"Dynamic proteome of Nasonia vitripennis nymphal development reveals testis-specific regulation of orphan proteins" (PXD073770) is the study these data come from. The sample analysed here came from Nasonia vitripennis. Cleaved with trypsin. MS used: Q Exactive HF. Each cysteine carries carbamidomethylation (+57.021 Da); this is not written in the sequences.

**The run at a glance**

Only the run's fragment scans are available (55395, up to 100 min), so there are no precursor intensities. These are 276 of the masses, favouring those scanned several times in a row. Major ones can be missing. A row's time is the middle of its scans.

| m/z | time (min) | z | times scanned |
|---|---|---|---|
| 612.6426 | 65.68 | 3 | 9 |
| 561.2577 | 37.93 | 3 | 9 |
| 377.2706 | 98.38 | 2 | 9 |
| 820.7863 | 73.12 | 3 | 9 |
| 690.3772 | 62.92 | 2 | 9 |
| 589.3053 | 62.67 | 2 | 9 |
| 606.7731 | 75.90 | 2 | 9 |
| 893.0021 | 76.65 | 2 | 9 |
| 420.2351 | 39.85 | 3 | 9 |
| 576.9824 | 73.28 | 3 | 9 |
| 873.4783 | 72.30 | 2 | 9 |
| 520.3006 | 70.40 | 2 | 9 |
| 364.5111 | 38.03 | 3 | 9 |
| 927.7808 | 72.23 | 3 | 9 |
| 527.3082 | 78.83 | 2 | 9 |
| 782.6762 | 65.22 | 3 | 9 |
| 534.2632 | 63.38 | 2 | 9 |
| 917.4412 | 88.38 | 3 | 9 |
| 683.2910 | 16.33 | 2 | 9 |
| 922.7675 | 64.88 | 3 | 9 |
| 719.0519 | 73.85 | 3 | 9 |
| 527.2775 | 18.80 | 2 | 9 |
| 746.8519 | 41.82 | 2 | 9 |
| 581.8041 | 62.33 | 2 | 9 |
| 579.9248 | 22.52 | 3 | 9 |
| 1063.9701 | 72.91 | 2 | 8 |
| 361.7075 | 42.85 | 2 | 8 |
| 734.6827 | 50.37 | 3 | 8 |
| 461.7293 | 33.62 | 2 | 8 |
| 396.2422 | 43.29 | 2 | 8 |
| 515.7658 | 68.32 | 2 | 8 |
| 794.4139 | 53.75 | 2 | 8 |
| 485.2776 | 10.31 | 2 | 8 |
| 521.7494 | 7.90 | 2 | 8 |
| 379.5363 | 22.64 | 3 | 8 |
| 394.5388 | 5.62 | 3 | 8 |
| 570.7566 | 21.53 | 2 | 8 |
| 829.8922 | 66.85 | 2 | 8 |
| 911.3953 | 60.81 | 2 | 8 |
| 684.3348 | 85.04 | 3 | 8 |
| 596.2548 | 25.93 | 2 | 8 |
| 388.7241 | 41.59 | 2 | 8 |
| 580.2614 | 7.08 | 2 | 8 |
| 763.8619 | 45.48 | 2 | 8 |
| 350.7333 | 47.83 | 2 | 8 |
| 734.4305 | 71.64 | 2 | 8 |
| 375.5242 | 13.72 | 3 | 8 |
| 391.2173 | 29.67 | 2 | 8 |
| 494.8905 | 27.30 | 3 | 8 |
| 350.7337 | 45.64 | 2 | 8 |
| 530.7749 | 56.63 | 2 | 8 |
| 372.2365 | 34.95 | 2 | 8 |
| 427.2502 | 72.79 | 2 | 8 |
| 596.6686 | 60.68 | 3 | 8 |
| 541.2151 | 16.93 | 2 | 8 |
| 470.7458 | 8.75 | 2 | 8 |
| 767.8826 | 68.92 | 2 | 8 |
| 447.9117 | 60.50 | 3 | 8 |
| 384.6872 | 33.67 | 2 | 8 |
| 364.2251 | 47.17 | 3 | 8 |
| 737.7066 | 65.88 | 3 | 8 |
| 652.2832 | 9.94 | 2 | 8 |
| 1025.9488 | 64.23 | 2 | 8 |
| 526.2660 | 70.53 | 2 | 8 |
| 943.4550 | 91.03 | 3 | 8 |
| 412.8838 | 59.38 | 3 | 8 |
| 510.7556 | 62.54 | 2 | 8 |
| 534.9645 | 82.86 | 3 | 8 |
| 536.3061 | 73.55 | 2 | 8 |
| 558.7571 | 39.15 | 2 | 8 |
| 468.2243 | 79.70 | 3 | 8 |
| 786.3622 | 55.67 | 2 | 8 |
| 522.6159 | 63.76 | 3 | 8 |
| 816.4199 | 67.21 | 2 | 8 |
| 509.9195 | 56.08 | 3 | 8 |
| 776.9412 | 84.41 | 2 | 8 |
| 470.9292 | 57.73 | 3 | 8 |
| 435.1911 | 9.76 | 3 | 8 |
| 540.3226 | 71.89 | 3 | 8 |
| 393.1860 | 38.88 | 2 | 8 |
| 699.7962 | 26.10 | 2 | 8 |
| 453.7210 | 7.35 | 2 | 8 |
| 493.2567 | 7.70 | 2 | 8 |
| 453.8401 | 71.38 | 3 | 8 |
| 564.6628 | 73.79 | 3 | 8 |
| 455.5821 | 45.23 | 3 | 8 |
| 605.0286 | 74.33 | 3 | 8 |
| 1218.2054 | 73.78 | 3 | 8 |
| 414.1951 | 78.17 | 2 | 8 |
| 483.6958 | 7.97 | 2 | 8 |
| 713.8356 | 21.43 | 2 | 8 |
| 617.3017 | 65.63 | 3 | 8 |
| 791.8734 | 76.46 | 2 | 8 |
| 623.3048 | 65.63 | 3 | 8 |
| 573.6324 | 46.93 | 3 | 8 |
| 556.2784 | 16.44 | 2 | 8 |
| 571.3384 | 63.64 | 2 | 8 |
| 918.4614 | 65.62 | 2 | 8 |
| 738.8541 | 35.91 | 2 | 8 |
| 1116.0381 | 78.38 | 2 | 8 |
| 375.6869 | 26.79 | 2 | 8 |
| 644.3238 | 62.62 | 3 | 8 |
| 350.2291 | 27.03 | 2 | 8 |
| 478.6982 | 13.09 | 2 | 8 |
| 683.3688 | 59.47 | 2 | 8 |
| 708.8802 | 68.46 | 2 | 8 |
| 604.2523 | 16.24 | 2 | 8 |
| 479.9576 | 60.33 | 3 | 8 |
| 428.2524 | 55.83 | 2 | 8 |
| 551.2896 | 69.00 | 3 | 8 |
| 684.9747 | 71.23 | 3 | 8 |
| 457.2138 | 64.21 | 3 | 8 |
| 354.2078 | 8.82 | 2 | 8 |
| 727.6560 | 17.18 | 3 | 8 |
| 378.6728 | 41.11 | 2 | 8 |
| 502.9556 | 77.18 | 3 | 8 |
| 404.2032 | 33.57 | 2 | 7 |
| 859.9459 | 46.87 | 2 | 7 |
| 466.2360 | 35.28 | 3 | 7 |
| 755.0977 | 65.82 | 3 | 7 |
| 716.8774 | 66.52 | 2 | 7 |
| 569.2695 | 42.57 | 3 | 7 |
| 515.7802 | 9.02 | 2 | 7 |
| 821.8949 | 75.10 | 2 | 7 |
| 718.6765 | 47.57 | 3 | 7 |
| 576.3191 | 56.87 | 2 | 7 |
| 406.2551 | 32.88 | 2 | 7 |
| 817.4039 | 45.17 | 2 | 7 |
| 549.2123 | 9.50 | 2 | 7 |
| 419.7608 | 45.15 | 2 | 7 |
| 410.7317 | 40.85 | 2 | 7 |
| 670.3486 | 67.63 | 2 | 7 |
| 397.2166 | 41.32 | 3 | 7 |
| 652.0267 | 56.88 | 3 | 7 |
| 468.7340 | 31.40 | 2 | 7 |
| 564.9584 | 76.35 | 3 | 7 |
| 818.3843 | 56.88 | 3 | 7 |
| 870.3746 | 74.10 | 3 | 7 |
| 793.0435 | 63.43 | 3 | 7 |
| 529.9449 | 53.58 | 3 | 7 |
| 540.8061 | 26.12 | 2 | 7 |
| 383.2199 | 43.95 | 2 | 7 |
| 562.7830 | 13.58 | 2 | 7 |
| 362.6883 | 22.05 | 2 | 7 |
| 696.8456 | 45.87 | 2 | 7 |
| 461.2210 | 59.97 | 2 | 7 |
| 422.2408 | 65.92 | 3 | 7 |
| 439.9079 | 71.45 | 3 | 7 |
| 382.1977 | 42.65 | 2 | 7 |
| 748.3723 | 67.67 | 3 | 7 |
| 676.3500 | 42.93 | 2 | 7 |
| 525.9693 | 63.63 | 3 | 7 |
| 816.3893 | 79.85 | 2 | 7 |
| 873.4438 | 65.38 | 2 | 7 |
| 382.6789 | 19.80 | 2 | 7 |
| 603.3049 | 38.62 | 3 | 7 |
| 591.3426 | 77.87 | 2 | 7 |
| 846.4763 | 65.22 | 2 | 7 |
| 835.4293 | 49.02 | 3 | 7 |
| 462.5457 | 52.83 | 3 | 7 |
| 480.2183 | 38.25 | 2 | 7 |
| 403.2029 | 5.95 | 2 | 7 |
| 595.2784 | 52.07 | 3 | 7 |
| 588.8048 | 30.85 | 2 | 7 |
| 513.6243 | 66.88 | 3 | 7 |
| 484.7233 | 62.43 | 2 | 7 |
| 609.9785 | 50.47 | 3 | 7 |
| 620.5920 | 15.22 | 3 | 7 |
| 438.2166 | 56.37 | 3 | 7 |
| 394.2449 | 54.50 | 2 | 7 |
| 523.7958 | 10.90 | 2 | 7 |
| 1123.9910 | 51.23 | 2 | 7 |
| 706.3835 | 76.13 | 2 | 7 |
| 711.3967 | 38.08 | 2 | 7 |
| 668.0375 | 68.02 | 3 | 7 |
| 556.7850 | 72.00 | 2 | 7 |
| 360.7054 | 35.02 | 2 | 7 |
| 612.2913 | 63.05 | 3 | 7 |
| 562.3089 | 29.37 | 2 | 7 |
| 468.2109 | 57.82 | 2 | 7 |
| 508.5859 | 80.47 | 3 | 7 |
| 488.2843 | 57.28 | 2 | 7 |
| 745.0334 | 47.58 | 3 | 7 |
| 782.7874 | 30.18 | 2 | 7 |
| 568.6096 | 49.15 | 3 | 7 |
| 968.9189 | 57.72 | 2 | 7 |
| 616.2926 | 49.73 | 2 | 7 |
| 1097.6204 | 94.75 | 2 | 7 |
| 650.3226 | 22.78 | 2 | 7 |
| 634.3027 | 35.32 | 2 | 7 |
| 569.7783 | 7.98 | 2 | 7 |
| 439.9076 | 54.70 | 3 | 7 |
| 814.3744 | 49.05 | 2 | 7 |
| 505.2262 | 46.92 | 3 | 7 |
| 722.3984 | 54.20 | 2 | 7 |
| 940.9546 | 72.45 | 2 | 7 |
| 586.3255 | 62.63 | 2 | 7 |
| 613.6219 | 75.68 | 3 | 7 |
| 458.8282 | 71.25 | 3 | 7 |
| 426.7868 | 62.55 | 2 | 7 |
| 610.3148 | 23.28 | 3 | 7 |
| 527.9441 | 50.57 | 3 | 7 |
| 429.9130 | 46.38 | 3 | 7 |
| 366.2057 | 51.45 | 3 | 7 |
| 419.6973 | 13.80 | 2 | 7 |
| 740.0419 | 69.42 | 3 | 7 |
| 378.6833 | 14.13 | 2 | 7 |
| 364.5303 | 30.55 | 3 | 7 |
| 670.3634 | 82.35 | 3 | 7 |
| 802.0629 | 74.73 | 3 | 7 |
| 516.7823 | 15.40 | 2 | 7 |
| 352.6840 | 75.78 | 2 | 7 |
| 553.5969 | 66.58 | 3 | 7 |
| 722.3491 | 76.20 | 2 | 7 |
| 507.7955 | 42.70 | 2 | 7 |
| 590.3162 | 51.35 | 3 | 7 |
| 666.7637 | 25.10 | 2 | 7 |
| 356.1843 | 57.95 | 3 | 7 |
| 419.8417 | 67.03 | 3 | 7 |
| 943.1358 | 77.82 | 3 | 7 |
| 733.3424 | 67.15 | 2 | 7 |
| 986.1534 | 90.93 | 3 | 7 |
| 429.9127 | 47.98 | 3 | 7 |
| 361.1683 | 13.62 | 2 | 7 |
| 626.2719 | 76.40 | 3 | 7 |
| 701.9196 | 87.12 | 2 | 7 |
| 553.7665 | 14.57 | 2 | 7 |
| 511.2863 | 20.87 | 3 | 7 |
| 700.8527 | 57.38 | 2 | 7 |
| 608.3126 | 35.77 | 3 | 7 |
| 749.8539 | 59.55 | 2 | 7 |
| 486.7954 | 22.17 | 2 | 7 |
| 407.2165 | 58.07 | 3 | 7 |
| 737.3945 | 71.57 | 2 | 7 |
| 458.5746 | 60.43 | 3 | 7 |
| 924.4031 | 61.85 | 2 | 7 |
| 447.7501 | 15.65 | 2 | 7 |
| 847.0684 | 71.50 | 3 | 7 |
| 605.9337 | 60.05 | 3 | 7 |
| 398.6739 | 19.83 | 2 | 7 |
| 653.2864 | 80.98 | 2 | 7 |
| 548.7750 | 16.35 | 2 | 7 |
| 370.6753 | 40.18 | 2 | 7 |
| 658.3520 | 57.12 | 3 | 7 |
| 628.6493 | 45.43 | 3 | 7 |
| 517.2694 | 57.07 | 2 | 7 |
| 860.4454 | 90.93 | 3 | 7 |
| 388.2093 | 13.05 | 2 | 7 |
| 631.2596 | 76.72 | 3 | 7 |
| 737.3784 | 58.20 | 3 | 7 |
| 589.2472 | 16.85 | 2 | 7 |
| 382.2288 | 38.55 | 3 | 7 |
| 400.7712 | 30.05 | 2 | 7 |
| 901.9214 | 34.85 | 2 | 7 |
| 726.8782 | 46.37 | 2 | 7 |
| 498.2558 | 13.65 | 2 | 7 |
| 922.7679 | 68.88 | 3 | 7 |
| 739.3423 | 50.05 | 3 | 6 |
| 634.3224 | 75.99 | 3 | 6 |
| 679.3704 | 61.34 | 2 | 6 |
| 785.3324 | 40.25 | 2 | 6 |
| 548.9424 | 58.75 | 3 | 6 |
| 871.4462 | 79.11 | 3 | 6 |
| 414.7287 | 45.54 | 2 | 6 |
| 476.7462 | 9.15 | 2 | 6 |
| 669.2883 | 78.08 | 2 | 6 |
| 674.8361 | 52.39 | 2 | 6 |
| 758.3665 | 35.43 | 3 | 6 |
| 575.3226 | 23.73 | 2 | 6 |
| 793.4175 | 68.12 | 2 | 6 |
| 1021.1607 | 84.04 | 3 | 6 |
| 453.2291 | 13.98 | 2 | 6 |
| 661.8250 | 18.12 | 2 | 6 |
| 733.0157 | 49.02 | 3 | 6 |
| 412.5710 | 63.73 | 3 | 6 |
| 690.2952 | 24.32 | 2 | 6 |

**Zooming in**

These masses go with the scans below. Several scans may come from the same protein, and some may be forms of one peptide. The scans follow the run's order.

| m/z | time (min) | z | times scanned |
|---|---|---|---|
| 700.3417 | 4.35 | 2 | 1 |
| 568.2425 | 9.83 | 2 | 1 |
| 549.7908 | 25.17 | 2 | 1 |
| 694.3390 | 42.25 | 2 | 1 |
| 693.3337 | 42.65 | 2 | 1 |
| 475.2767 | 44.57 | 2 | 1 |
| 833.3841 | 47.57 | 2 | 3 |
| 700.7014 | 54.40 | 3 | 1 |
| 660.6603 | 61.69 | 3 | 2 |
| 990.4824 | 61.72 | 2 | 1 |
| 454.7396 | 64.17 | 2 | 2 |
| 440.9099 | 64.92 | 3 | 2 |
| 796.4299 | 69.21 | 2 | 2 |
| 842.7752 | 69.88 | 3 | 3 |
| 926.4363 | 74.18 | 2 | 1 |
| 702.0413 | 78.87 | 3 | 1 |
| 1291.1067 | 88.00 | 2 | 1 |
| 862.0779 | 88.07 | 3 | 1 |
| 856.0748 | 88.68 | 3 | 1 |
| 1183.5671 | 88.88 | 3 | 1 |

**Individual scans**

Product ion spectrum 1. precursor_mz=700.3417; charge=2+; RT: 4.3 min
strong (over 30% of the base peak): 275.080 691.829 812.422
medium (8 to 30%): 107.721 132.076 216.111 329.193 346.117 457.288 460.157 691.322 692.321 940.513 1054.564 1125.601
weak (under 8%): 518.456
Peak identities:
  329.193 y3
  457.288 y4
  812.422 y7
  940.513 y8
  1054.564 y9
  1125.601 y10
  275.080 b2
  346.117 b3
  460.157 b4
  691.829 prec-17(2+)
ID: NCANKPEEKPGR
Estimated probability: 99%
Protein: Mitochondrial import receptor subunit TOM70 (100121167, A0A7M7G5D9)

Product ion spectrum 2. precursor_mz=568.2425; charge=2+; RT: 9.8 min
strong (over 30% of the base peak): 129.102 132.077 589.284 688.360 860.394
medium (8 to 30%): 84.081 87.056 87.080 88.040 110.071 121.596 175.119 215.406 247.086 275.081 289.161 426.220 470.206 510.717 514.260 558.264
Peak identities:
  175.119 y1
  289.161 y2
  426.220 y3
  589.284 y4
  688.360 y5
  860.394 y7
  510.717 y8(2+)
  275.081 b2
  87.056 a1
  247.086 a2
  88.040 immonium D
  110.071 immonium H
ID: NCGDVYHNR as its M+1 isotope
Estimated probability: 99%
Protein: Mitochondrial import receptor subunit TOM70 (100121167, A0A7M7G5D9)

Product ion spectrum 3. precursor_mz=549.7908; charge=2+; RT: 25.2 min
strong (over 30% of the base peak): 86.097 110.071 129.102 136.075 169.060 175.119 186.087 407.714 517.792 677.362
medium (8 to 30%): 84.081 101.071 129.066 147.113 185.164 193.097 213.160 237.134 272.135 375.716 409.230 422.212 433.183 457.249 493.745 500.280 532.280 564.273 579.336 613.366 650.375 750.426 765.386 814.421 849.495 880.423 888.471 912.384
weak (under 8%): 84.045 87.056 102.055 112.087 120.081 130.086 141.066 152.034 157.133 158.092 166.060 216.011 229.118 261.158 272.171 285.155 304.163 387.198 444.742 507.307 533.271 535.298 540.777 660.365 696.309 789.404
Peak identities:
  175.119 y1
  304.163 y2
  564.273 y4
  677.362 y5
  814.421 y6
  407.714 y6(2+)
  457.249 y7(2+)
  186.087 b2
  285.155 b3
  422.212 b4
  535.298 b5
  387.198 y3-64
  433.183 y3-18
  500.280 y4-64
  613.366 y5-64
  750.426 y6-64
  375.716 y6-64(2+)
  849.495 y7-64
  169.060 b2-17
  158.092 a2
  517.792 prec-64(2+)
  540.777 prec-18(2+)
  237.134 int VH
  84.045 immonium E-18
  86.097 immonium L/I
  101.071 immonium Q
  102.055 immonium E
  110.071 immonium H
  112.087 immonium R-17
ID: GQVHLLM(+15.99)ER
Estimated probability: 99%
Protein: Mitochondrial import receptor subunit TOM70 (100121167, A0A7M7G5D9)

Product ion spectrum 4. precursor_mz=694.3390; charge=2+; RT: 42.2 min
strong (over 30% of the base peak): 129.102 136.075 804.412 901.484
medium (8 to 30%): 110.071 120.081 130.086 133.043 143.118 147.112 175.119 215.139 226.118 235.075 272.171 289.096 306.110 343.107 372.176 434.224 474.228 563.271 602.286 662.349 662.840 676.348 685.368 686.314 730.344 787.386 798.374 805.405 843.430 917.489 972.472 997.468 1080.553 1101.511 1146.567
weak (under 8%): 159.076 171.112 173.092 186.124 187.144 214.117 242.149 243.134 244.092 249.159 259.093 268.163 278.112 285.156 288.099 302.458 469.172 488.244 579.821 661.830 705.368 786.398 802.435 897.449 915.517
Peak identities:
  147.112 y1
  434.224 y4
  563.271 y5
  676.348 y6
  804.412 y7
  917.489 y8
  1080.553 y9
  159.076 b2
  306.110 b3
  469.172 b4
  129.102 y1-18
  130.086 y1-17
  786.398 y7-18
  787.386 y7-17
  288.099 b3-18
  278.112 a3
  136.075 immonium Y
ID: ASM(+15.99)YIQLESAEK as its M+2 isotope
Estimated probability: 99%
Protein: Mitochondrial import receptor subunit TOM70 (100121167, A0A7M7G5D9)

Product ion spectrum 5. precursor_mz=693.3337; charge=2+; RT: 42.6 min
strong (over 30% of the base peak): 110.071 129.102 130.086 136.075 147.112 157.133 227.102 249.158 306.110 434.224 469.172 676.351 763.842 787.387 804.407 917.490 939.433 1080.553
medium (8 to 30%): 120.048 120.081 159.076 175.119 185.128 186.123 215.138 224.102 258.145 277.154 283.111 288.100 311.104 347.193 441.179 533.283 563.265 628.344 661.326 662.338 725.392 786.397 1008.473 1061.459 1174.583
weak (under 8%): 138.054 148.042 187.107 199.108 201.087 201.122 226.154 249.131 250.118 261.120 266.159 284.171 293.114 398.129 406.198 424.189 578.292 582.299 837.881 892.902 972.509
Peak identities:
  147.112 y1
  347.193 y3
  434.224 y4
  563.265 y5
  676.351 y6
  804.407 y7
  917.490 y8
  1080.553 y9
  159.076 b2
  306.110 b3
  469.172 b4
  129.102 y1-18
  130.086 y1-17
  258.145 y2-18
  786.397 y7-18
  787.387 y7-17
  288.100 b3-18
  441.179 a4
  201.087 int AE
  249.158 int YI-28
  277.154 int YI
  283.111 int M(+15.99)Y-28
  311.104 int M(+15.99)Y
  424.189 int M(+15.99)YI
  136.075 immonium Y
ID: ASM(+15.99)YIQLESAEK
Estimated probability: 99%
Protein: Mitochondrial import receptor subunit TOM70 (100121167, A0A7M7G5D9)

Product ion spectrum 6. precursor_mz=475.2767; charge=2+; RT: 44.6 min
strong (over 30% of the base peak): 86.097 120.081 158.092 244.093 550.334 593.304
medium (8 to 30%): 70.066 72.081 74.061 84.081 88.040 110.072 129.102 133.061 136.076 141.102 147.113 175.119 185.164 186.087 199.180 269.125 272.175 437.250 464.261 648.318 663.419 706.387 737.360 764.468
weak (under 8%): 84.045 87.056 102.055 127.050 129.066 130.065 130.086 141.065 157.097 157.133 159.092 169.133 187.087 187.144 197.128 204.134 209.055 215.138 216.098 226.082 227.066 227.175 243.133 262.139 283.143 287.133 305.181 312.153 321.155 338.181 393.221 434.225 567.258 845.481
Peak identities:
  175.119 y1
  338.181 y2
  437.250 y3
  550.334 y4
  663.419 y5
  764.468 y6
  186.087 b2
  287.133 b3
  321.155 y2-17
  269.125 b3-18
  87.056 a1
  158.092 a2
  187.144 int TI-28
  197.128 int TI-18
  199.180 int IL-28
  215.138 int TI
  227.175 int IL
  72.081 immonium V
  74.061 immonium T
  86.097 immonium L/I
  136.076 immonium Y
ID: NATILVYR
Estimated probability: 99%
Protein: Mitochondrial import receptor subunit TOM70 (100121167, A0A7M7G5D9)

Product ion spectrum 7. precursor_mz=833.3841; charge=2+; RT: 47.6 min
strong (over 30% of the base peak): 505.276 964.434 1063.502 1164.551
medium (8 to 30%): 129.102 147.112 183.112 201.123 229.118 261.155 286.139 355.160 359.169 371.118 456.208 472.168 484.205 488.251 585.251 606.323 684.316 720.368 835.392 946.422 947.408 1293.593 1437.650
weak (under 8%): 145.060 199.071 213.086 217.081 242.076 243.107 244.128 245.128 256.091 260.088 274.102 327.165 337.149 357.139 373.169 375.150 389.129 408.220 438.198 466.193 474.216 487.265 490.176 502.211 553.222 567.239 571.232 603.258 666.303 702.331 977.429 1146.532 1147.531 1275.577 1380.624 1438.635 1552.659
Peak identities:
  147.112 y1
  261.155 y2
  408.220 y3
  505.276 y4
  606.323 y5
  720.368 y6
  835.392 y7
  964.434 y8
  1063.502 y9
  1164.551 y10
  1293.593 y11
  1380.624 y12
  1437.650 y13
  1552.659 y14
  229.118 b2
  286.139 b3
  373.169 b4
  502.211 b5
  603.258 b6
  702.331 b7
  129.102 y1-18
  244.128 y2-17
  487.265 y4-18
  488.251 y4-17
  946.422 y8-18
  947.408 y8-17
  1146.532 y10-18
  1147.531 y10-17
  1275.577 y11-18
  355.160 b4-18
  484.205 b5-18
  585.251 b6-18
  684.316 b7-18
  201.123 a2
  474.216 a5
  145.060 int GS
  199.071 int SE-18
  217.081 int SE
  242.076 int DGS-18
  245.128 int PF
  256.091 int GSE-18
  260.088 int DGS
  274.102 int GSE
  359.169 int PFN
  375.150 int GSET
  389.129 int DGSE
ID: LDGSETVEDNTPFNK
Estimated probability: 99%
Protein: Mitochondrial import receptor subunit TOM70 (100121167, A0A7M7G5D9)

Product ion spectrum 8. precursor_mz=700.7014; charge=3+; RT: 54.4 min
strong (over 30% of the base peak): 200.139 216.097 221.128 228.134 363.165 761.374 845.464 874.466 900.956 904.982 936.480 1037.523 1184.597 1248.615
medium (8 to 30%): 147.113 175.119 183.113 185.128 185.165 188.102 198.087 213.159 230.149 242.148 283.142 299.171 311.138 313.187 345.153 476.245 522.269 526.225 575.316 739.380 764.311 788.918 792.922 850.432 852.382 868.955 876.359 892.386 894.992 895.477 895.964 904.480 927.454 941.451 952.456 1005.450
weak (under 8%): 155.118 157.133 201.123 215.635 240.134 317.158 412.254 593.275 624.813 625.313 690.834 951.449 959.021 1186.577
Peak identities:
  175.119 y1
  792.922 y13(2+)
  850.432 y14(2+)
  900.956 y15(2+)
  936.480 y16(2+)
  228.134 b2
  299.171 b3
  868.955 y15-64(2+)
  904.480 y16-64(2+)
  200.139 a2
  904.982 y16-64(2+) 13C
ID: NLATDEDSLHKM(+15.99)EVLVLR as its M+1 isotope
Estimated probability: 75%
Protein: Mitochondrial import receptor subunit TOM70 (100121167, A0A7M7G5D9), if the peptide is right

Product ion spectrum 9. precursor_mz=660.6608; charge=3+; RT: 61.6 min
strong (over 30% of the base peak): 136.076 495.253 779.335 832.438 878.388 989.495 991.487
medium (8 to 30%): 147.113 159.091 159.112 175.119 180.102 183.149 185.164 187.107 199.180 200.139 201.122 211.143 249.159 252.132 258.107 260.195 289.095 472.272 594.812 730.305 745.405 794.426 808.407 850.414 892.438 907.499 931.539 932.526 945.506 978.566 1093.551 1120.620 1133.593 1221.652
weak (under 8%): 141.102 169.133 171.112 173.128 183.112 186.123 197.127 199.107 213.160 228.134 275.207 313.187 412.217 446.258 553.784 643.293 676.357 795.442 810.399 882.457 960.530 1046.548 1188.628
Peak identities:
  147.113 y1
  260.195 y2
  892.438 y7
  989.495 y8
  495.253 y8(2+)
  779.335 b6
  878.388 b7
  991.487 b8
  730.305 int PLCTEE
  136.076 immonium Y
ID: KQEYDDVIPLCTEELK
Estimated probability: 90%
Protein: Mitochondrial import receptor subunit TOM70 (100121167, A0A7M7G5D9)

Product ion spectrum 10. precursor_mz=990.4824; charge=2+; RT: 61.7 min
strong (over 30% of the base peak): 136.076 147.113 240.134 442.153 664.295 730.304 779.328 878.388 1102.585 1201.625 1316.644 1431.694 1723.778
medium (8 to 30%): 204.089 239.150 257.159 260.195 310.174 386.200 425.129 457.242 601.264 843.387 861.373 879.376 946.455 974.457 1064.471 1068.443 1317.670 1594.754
The same neutral mass as scan 9, in a different charge state and at about the same time. Recurring here: scan 9's b6, b7, y1 and y2.
Peak identities:
  147.113 y1
  260.195 y2
  1102.585 y9
  1431.694 y12
  1594.754 y13
  1723.778 y14
  257.159 b2
  386.200 b3
  664.295 b5
  779.328 b6
  878.388 b7
  1201.625 b10
  239.150 b2-18
  240.134 b2-17
  861.373 b7-17
  974.457 b8-17
  601.264 int PLCTE
  730.304 int PLCTEE
  136.076 immonium Y
ID: KQEYDDVIPLCTEELK
Estimated probability: 98%
Protein: Mitochondrial import receptor subunit TOM70 (100121167, A0A7M7G5D9)

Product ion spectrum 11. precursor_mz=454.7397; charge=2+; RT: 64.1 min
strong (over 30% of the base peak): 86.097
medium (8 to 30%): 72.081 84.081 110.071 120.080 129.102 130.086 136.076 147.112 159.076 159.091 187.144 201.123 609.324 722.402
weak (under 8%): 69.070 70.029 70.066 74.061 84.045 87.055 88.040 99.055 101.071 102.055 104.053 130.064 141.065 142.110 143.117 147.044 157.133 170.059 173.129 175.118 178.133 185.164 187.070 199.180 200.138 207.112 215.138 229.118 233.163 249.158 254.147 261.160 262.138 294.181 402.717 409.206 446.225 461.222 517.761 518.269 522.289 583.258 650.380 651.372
Peak identities:
  147.112 y1
  262.138 y2
  409.206 y3
  522.289 y4
  609.324 y5
  722.402 y6
  187.070 b2
  129.102 y1-18
  130.086 y1-17
  88.040 a1
  159.076 a2
  446.225 prec-17(2+)
  173.129 int IS-28
  201.123 int IS
  233.163 int LF-28
  261.160 int LF
  84.081 immonium K-17
  86.097 immonium L/I
  120.080 immonium F
ID: DAISLFDK
Estimated probability: 99%
Protein: Mitochondrial import receptor subunit TOM70 (100121167, A0A7M7G5D9)

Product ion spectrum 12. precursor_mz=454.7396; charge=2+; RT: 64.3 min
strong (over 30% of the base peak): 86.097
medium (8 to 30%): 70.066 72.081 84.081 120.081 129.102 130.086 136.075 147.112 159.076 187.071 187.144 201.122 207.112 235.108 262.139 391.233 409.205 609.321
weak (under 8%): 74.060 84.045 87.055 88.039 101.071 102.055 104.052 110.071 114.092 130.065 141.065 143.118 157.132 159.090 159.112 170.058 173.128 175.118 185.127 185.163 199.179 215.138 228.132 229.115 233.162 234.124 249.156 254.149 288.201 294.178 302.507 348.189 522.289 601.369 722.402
Same precursor as scan 11 and at about the same time. Recurring here: that scan's b2, y1, y2, y3, y4, y5 and y6.
Peak identities:
  147.112 y1
  262.139 y2
  409.205 y3
  522.289 y4
  609.321 y5
  722.402 y6
  187.071 b2
  129.102 y1-18
  130.086 y1-17
  88.039 a1
  159.076 a2
  157.132 int AI-28
  173.128 int IS-28
  185.127 int AI
  201.122 int IS
  348.189 int SLF
  84.081 immonium K-17
  86.097 immonium L/I
  120.081 immonium F
ID: DAISLFDK
Estimated probability: 99%
Protein: Mitochondrial import receptor subunit TOM70 (100121167, A0A7M7G5D9)

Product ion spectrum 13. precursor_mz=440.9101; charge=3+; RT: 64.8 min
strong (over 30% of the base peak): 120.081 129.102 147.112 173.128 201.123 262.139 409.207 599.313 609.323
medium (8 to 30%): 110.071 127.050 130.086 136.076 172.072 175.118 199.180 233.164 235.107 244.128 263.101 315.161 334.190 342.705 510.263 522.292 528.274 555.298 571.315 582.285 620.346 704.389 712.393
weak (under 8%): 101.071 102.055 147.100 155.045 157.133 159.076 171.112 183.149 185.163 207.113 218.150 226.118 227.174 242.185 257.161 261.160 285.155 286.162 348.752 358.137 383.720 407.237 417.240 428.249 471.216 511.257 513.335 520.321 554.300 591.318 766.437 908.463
Relative to scan 11, the neutral mass is about 412.24 Da heavier. Shared peaks include that scan's y1, y2, y3, y4 and y5. Moved by the same mass: scan 11's b2 to 599.313 (b6 here).
Peak identities:
  147.112 y1
  262.139 y2
  409.207 y3
  522.292 y4
  609.323 y5
  908.463 y8
  172.072 b2
  285.155 b3
  528.274 b5
  599.313 b6
  712.393 b7
  129.102 y1-18
  130.086 y1-17
  244.128 y2-18
  591.318 y5-18
  704.389 y6-18
  155.045 b2-17
  510.263 b5-18
  582.285 b6-17
  257.161 a3
  571.315 a6
  173.128 int IS-28
  201.123 int IS
  233.164 int LF-28
  235.107 int FD-28
  242.185 int LK
  261.160 int LF
  263.101 int FD
  428.249 int LKDA
  120.081 immonium F
ID: GNLKDAISLFDK
Estimated probability: 99%
Protein: Mitochondrial import receptor subunit TOM70 (100121167, A0A7M7G5D9)

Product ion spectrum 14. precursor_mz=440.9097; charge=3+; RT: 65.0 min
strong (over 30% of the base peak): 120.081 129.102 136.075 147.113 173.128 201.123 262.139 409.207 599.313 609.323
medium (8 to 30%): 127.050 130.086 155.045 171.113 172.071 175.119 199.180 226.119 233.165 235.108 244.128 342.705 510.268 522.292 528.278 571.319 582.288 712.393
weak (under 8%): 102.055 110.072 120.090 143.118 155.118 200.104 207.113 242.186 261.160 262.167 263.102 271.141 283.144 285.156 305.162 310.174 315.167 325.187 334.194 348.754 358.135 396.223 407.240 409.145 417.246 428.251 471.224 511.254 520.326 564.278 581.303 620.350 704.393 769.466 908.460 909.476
The same precursor as scan 13 and at about the same time. The peaks in common include that scan's b5, b6, b7, y1, y2, y3, y4 and y5.
Peak identities:
  147.113 y1
  262.139 y2
  409.207 y3
  522.292 y4
  609.323 y5
  305.162 y5(2+)
  172.071 b2
  285.156 b3
  528.278 b5
  599.313 b6
  712.393 b7
  129.102 y1-18
  130.086 y1-17
  244.128 y2-18
  704.393 y6-18
  155.045 b2-17
  396.223 b4-17
  510.268 b5-18
  511.254 b5-17
  581.303 b6-18
  582.288 b6-17
  571.319 a6
  173.128 int IS-28
  201.123 int IS
  233.165 int LF-28
  235.108 int FD-28
  242.186 int LK
  261.160 int LF
  263.102 int FD
  315.167 int KDA
  428.251 int LKDA
  120.081 immonium F
ID: GNLKDAISLFDK
Estimated probability: 99%
Protein: Mitochondrial import receptor subunit TOM70 (100121167, A0A7M7G5D9)

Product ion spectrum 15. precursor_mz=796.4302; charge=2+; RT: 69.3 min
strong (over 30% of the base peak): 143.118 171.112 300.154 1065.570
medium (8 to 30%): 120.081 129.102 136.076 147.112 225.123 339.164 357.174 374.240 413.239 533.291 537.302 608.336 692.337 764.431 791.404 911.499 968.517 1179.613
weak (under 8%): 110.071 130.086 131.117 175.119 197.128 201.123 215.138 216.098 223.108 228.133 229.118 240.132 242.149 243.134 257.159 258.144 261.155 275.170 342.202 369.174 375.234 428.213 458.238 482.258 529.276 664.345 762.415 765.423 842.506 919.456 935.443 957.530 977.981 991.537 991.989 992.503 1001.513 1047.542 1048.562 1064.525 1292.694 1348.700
Peak identities:
  147.112 y1
  275.170 y2
  374.240 y3
  537.302 y4
  608.336 y5
  764.431 y7
  911.499 y8
  968.517 y9
  1065.570 y10
  533.291 y10(2+)
  1179.613 y11
  1292.694 y12
  171.112 b2
  300.154 b3
  413.239 b4
  129.102 y1-18
  130.086 y1-17
  257.159 y2-18
  258.144 y2-17
  143.118 a2
  201.123 int VE-28
  215.138 int EL-28
  225.123 int EL-18
  228.133 int LN
  229.118 int VE
  243.134 int EL
  339.164 int ELN-18
  342.202 int VEL
  357.174 int ELN
  458.238 int PGFGV
  529.276 int PGFGVA
  120.081 immonium F
  136.076 immonium Y
ID: AVELNPGFGVAYVQK
Estimated probability: 99%
Protein: Mitochondrial import receptor subunit TOM70 (100121167, A0A7M7G5D9)

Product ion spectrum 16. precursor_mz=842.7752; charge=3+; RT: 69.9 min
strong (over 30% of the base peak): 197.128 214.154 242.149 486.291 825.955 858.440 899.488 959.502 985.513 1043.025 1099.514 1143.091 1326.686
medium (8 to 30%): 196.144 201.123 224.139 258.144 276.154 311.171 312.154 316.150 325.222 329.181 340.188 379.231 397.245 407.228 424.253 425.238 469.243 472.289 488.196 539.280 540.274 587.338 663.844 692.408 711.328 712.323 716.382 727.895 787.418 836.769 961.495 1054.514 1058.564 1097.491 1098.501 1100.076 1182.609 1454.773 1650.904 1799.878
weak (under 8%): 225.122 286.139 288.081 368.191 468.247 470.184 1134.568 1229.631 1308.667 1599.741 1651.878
Peak identities:
  276.154 y2
  486.291 y4
  587.338 y5
  716.382 y6
  787.418 y7
  959.502 y9
  1058.564 y10
  1229.631 y12
  1326.686 y13
  663.844 y13(2+)
  1454.773 y14
  727.895 y14(2+)
  1650.904 y16
  825.955 y16(2+)
  899.488 y17(2+)
  985.513 y19(2+)
  1043.025 y20(2+)
  1143.091 y22(2+)
  242.149 b2
  329.181 b3
  258.144 y2-18
  1308.667 y13-18
  1134.568 y22-17(2+)
  224.139 b2-18
  225.122 b2-17
  311.171 b3-18
  312.154 b3-17
  424.253 b4-18
  425.238 b4-17
  539.280 b5-18
  711.328 b7-18
  1054.514 b10-18
  1182.609 b11-18
  214.154 a2
  836.769 prec-18(3+)
  197.128 int PV
  201.123 int IS
  286.139 int IDG
  288.081 int DGD
  316.150 int SID
  325.222 int PVK
  340.188 int PLE
  368.191 int PGNV
  472.289 int FPVK
  540.274 int PGNVTA
ID: QISIDGDFPVKPGNVTAAETPLEK
Estimated probability: 99%
Protein: Mitochondrial import receptor subunit TOM70 (100121167, A0A7M7G5D9)

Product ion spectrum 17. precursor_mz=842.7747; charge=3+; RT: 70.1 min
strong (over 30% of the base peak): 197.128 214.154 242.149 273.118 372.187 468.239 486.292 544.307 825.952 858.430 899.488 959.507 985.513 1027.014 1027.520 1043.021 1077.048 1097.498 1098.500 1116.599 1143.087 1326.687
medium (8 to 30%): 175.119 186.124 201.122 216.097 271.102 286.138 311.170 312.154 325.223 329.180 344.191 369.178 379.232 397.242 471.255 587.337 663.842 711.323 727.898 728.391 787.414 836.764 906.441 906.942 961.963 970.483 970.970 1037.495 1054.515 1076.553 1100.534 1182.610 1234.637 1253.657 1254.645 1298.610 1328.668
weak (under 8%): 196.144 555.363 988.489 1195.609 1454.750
The same precursor as scan 16 and at about the same time. Shared peaks include scan 16's y13, y13(2+), y14(2+), y16(2+), y17(2+), y19(2+), y20(2+) and y22(2+).
Peak identities:
  486.292 y4
  587.337 y5
  787.414 y7
  959.507 y9
  1326.687 y13
  663.842 y13(2+)
  727.898 y14(2+)
  825.952 y16(2+)
  899.488 y17(2+)
  985.513 y19(2+)
  1043.021 y20(2+)
  1143.087 y22(2+)
  242.149 b2
  329.180 b3
  970.483 b19(2+)
  471.255 y9-18(2+)
  311.170 b3-18
  312.154 b3-17
  711.323 b7-18
  1054.515 b10-18
  1182.610 b11-18
  961.963 b19-17(2+)
  214.154 a2
  836.764 prec-18(3+)
  197.128 int PV
  201.122 int IS
  286.138 int IDG
  325.223 int PVK
  372.187 int GNVT
ID: QISIDGDFPVKPGNVTAAETPLEK
Estimated probability: 99%
Protein: Mitochondrial import receptor subunit TOM70 (100121167, A0A7M7G5D9)

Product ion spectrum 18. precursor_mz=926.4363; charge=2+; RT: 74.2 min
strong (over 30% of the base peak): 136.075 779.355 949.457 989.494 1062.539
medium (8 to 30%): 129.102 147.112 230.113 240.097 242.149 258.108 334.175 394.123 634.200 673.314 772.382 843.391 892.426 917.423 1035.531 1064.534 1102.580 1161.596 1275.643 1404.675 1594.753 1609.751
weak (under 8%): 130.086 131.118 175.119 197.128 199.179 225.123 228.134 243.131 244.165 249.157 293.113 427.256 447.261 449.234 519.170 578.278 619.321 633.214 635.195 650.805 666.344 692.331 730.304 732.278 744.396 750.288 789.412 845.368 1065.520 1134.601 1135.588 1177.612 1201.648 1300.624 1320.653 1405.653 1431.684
Against scan 10, this peptide measures about 128.09 Da lighter. Recurring here: that scan's y1, y9, y12 and y13. Moved by the same mass: scan 10's b3 to 258.108 (b2 here), b7 to 750.288 (b6 here).
Peak identities:
  147.112 y1
  619.321 y5
  779.355 y6
  892.426 y7
  989.494 y8
  1102.580 y9
  1201.648 y10
  1431.684 y12
  1594.753 y13
  258.108 b2
  750.288 b6
  129.102 y1-18
  130.086 y1-17
  240.097 b2-18
  519.170 b4-17
  633.214 b5-18
  634.200 b5-17
  732.278 b6-18
  845.368 b7-18
  230.113 a2
  917.423 prec-18(2+)
  225.123 int EL-18
  243.131 int EL
  293.113 int EY
  394.123 int YDD
  730.304 int PLCTEE
  136.075 immonium Y
ID: QEYDDVIPLCTEELK
Estimated probability: 99%
Protein: Mitochondrial import receptor subunit TOM70 (100121167, A0A7M7G5D9)

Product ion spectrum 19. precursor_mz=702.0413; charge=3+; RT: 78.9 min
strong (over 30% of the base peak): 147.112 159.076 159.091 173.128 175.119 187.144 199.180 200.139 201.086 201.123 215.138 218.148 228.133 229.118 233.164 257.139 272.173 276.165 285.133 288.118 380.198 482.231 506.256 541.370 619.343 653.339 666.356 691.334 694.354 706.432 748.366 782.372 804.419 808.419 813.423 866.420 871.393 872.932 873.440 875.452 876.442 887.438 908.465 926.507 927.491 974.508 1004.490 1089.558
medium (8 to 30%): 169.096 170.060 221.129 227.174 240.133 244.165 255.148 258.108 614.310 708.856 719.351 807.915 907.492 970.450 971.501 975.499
Peak identities:
  147.112 y1
  218.148 y2
  541.370 y5
  907.492 y8
  285.133 b2
  719.351 b6
  866.420 b7
  782.372 b13(2+)
  887.438 b15(2+)
  200.139 y2-18
  201.123 y2-17
  975.499 y17-17(2+)
  257.139 a2
ID: HFIGTYFLAFHNDPILAK
Estimated probability: 90%
Protein: Mitochondrial import receptor subunit TOM70 (100121167, A0A7M7G5D9)

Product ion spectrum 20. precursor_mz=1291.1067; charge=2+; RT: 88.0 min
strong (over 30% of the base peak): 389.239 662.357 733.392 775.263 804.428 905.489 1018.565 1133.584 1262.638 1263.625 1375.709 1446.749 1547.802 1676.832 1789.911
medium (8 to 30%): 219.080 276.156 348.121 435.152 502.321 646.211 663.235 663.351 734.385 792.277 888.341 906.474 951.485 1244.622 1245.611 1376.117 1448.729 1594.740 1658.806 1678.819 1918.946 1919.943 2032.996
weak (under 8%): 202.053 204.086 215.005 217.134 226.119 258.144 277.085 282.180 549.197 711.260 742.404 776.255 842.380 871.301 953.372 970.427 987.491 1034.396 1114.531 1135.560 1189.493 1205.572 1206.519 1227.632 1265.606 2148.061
Peak identities:
  276.156 y2
  389.239 y3
  502.321 y4
  662.357 y5
  733.392 y6
  804.428 y7
  905.489 y8
  1018.565 y9
  1133.584 y10
  1262.638 y11
  1375.709 y12
  1446.749 y13
  1547.802 y14
  1676.832 y15
  1789.911 y16
  1918.946 y17
  2032.996 y18
  219.080 b2
  348.121 b3
  435.152 b4
  549.197 b5
  663.235 b6
  792.277 b7
  1034.396 b9
  258.144 y2-18
  1244.622 y11-18
  1245.611 y11-17
  1658.806 y15-18
  951.485 y17-17(2+)
  646.211 b6-17
  775.263 b7-17
  888.341 b8-17
  277.085 int M(+15.99)E
  1919.943 y17 13C
ID: AM(+15.99)ESNNELETALEDITAACILEK
Estimated probability: 99%
Protein: Mitochondrial import receptor subunit TOM70 (100121167, A0A7M7G5D9)

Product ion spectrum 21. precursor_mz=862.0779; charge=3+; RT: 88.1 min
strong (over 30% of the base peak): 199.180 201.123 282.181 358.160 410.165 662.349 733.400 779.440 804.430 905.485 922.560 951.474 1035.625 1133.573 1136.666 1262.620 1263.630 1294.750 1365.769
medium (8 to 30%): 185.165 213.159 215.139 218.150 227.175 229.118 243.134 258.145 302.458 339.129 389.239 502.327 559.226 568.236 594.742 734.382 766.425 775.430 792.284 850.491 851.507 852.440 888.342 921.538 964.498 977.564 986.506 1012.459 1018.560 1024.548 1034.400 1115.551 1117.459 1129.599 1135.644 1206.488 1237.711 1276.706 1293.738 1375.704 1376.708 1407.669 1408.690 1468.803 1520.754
Peak identities:
  389.239 y3
  502.327 y4
  662.349 y5
  733.400 y6
  804.430 y7
  905.485 y8
  1018.560 y9
  1133.573 y10
  1262.620 y11
  1375.704 y12
  792.284 b7
  1034.400 b9
  1206.488 b11
  258.145 y2-18
  951.474 y17-17(2+)
  888.342 b8-17
  1117.459 b10-18
  358.160 int LED
  1263.630 y11 13C
  1376.708 y12 13C
ID: AM(+15.99)ESNNELETALEDITAACILEK as its M+3 isotope
Estimated probability: 99%
Protein: Mitochondrial import receptor subunit TOM70 (100121167, A0A7M7G5D9)

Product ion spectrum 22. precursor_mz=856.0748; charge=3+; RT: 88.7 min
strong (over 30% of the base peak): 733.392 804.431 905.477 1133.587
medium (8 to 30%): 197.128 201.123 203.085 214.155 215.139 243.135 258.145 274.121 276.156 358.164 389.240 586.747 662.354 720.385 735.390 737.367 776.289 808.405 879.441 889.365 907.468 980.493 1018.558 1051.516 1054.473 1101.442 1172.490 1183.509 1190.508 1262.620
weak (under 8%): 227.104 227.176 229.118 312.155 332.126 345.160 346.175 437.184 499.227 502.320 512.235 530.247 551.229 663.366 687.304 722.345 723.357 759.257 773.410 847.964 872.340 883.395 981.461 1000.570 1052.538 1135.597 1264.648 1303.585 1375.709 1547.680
Peak identities:
  276.156 y2
  389.240 y3
  502.320 y4
  662.354 y5
  733.392 y6
  804.431 y7
  905.477 y8
  1018.558 y9
  1133.587 y10
  1262.620 y11
  1375.709 y12
  203.085 b2
  332.126 b3
  776.289 b7
  889.365 b8
  1190.508 b11
  1303.585 b12
  258.145 y2-18
  759.257 b7-17
  872.340 b8-17
  1101.442 b10-18
  1172.490 b11-18
  197.128 int IT-18
  201.123 int DI-28
  215.139 int IT
  227.176 int IL
  229.118 int DI
  243.135 int EL
  274.121 int CI
  345.160 int ACI
  358.164 int LED
ID: AMESNNELETALEDITAACILEK as its M+1 isotope
Estimated probability: 99%
Protein: Mitochondrial import receptor subunit TOM70 (100121167, A0A7M7G5D9)

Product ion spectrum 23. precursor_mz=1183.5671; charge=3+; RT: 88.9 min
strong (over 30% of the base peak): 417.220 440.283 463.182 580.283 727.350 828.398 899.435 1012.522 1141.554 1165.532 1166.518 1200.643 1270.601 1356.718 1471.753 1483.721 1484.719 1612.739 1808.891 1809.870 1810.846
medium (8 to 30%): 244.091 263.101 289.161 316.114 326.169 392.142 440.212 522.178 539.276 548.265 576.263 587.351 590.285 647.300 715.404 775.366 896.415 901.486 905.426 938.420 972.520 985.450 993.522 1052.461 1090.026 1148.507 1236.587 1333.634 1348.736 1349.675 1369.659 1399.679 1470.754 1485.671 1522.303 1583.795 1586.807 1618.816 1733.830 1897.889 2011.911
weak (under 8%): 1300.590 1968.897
Peak identities:
  289.161 y2
  417.220 y3
  580.283 y4
  727.350 y5
  828.398 y6
  899.435 y7
  1012.522 y8
  1141.554 y9
  1270.601 y10
  1369.659 y11
  1483.721 y12
  1612.739 y13
  1808.891 y15
  1968.897 y16
  263.101 b2
  392.142 b3
  463.182 b4
  576.263 b5
  647.300 b6
  775.366 b7
  938.420 b8
  1052.461 b9
  1165.532 b10
  1236.587 b11
  1349.675 b12
  896.415 y15-17(2+)
  1148.507 b10-17
  244.091 int EN
  316.114 int DEA
  326.169 int PVE
  440.212 int PVEN
  1484.719 y12 13C
ID: FDEAIAQYNLAIETCPVENVEELATFYQNR as its M+1 isotope
Estimated probability: 95%
Also possible: FDEAIAQYNLAIETCPVEN(+0.98)VEELATFYQNR [5%]
The 1 Da shift has two readings: isotope or deamidation.
Protein: Mitochondrial import receptor subunit TOM70 (100121167, A0A7M7G5D9)

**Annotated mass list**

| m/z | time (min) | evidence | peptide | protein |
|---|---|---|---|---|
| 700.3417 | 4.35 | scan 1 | NCANKPEEKPGR | Mitochondrial import receptor subunit TOM70 (A0A7M7G5D9) |
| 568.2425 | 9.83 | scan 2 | NCGDVYHNR as its M+1 isotope | Mitochondrial import receptor subunit TOM70 (A0A7M7G5D9) |
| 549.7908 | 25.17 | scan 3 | GQVHLLM(+15.99)ER | Mitochondrial import receptor subunit TOM70 (A0A7M7G5D9) |
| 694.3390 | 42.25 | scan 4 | ASM(+15.99)YIQLESAEK as its M+2 isotope | Mitochondrial import receptor subunit TOM70 (A0A7M7G5D9) |
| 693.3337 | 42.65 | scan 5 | ASM(+15.99)YIQLESAEK | Mitochondrial import receptor subunit TOM70 (A0A7M7G5D9) |
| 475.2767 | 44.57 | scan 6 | NATILVYR | Mitochondrial import receptor subunit TOM70 (A0A7M7G5D9) |
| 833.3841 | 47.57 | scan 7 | LDGSETVEDNTPFNK | Mitochondrial import receptor subunit TOM70 (A0A7M7G5D9) |
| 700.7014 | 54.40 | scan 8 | NLATDEDSLHKM(+15.99)EVLVLR as its M+1 isotope (uncertain) | Mitochondrial import receptor subunit TOM70 (A0A7M7G5D9), if the peptide is right |
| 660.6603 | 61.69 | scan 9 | KQEYDDVIPLCTEELK | Mitochondrial import receptor subunit TOM70 (A0A7M7G5D9) |
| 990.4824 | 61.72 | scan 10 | KQEYDDVIPLCTEELK | Mitochondrial import receptor subunit TOM70 (A0A7M7G5D9) |
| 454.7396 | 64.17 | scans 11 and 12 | DAISLFDK | Mitochondrial import receptor subunit TOM70 (A0A7M7G5D9) |
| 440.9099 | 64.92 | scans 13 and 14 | GNLKDAISLFDK | Mitochondrial import receptor subunit TOM70 (A0A7M7G5D9) |
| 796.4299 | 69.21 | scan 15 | AVELNPGFGVAYVQK | Mitochondrial import receptor subunit TOM70 (A0A7M7G5D9) |
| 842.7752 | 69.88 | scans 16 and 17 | QISIDGDFPVKPGNVTAAETPLEK | Mitochondrial import receptor subunit TOM70 (A0A7M7G5D9) |
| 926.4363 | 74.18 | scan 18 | QEYDDVIPLCTEELK | Mitochondrial import receptor subunit TOM70 (A0A7M7G5D9) |
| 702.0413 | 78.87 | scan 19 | HFIGTYFLAFHNDPILAK | Mitochondrial import receptor subunit TOM70 (A0A7M7G5D9) |
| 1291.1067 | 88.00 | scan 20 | AM(+15.99)ESNNELETALEDITAACILEK | Mitochondrial import receptor subunit TOM70 (A0A7M7G5D9) |
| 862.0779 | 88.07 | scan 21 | AM(+15.99)ESNNELETALEDITAACILEK as its M+3 isotope | Mitochondrial import receptor subunit TOM70 (A0A7M7G5D9) |
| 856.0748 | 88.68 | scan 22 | AMESNNELETALEDITAACILEK as its M+1 isotope | Mitochondrial import receptor subunit TOM70 (A0A7M7G5D9) |
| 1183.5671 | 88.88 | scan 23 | FDEAIAQYNLAIETCPVENVEELATFYQNR as its M+1 isotope | Mitochondrial import receptor subunit TOM70 (A0A7M7G5D9) |

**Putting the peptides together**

- Scans 1, 2, 3, 4, 5, 6, 7, 9, 10, 11, 12, 13, 14, 15, 16, 17, 18, 19, 20, 21, 22 and 23: 15 peptides of Mitochondrial import receptor subunit TOM70 (100121167, A0A7M7G5D9). These scans cover residues 35-46, 60-83, 100-129, 166-188, 225-257, 264-279, 336-347, 361-378, 389-403, 471-478 and 521-532 of its 575 residues. Scan 8 may belong here too.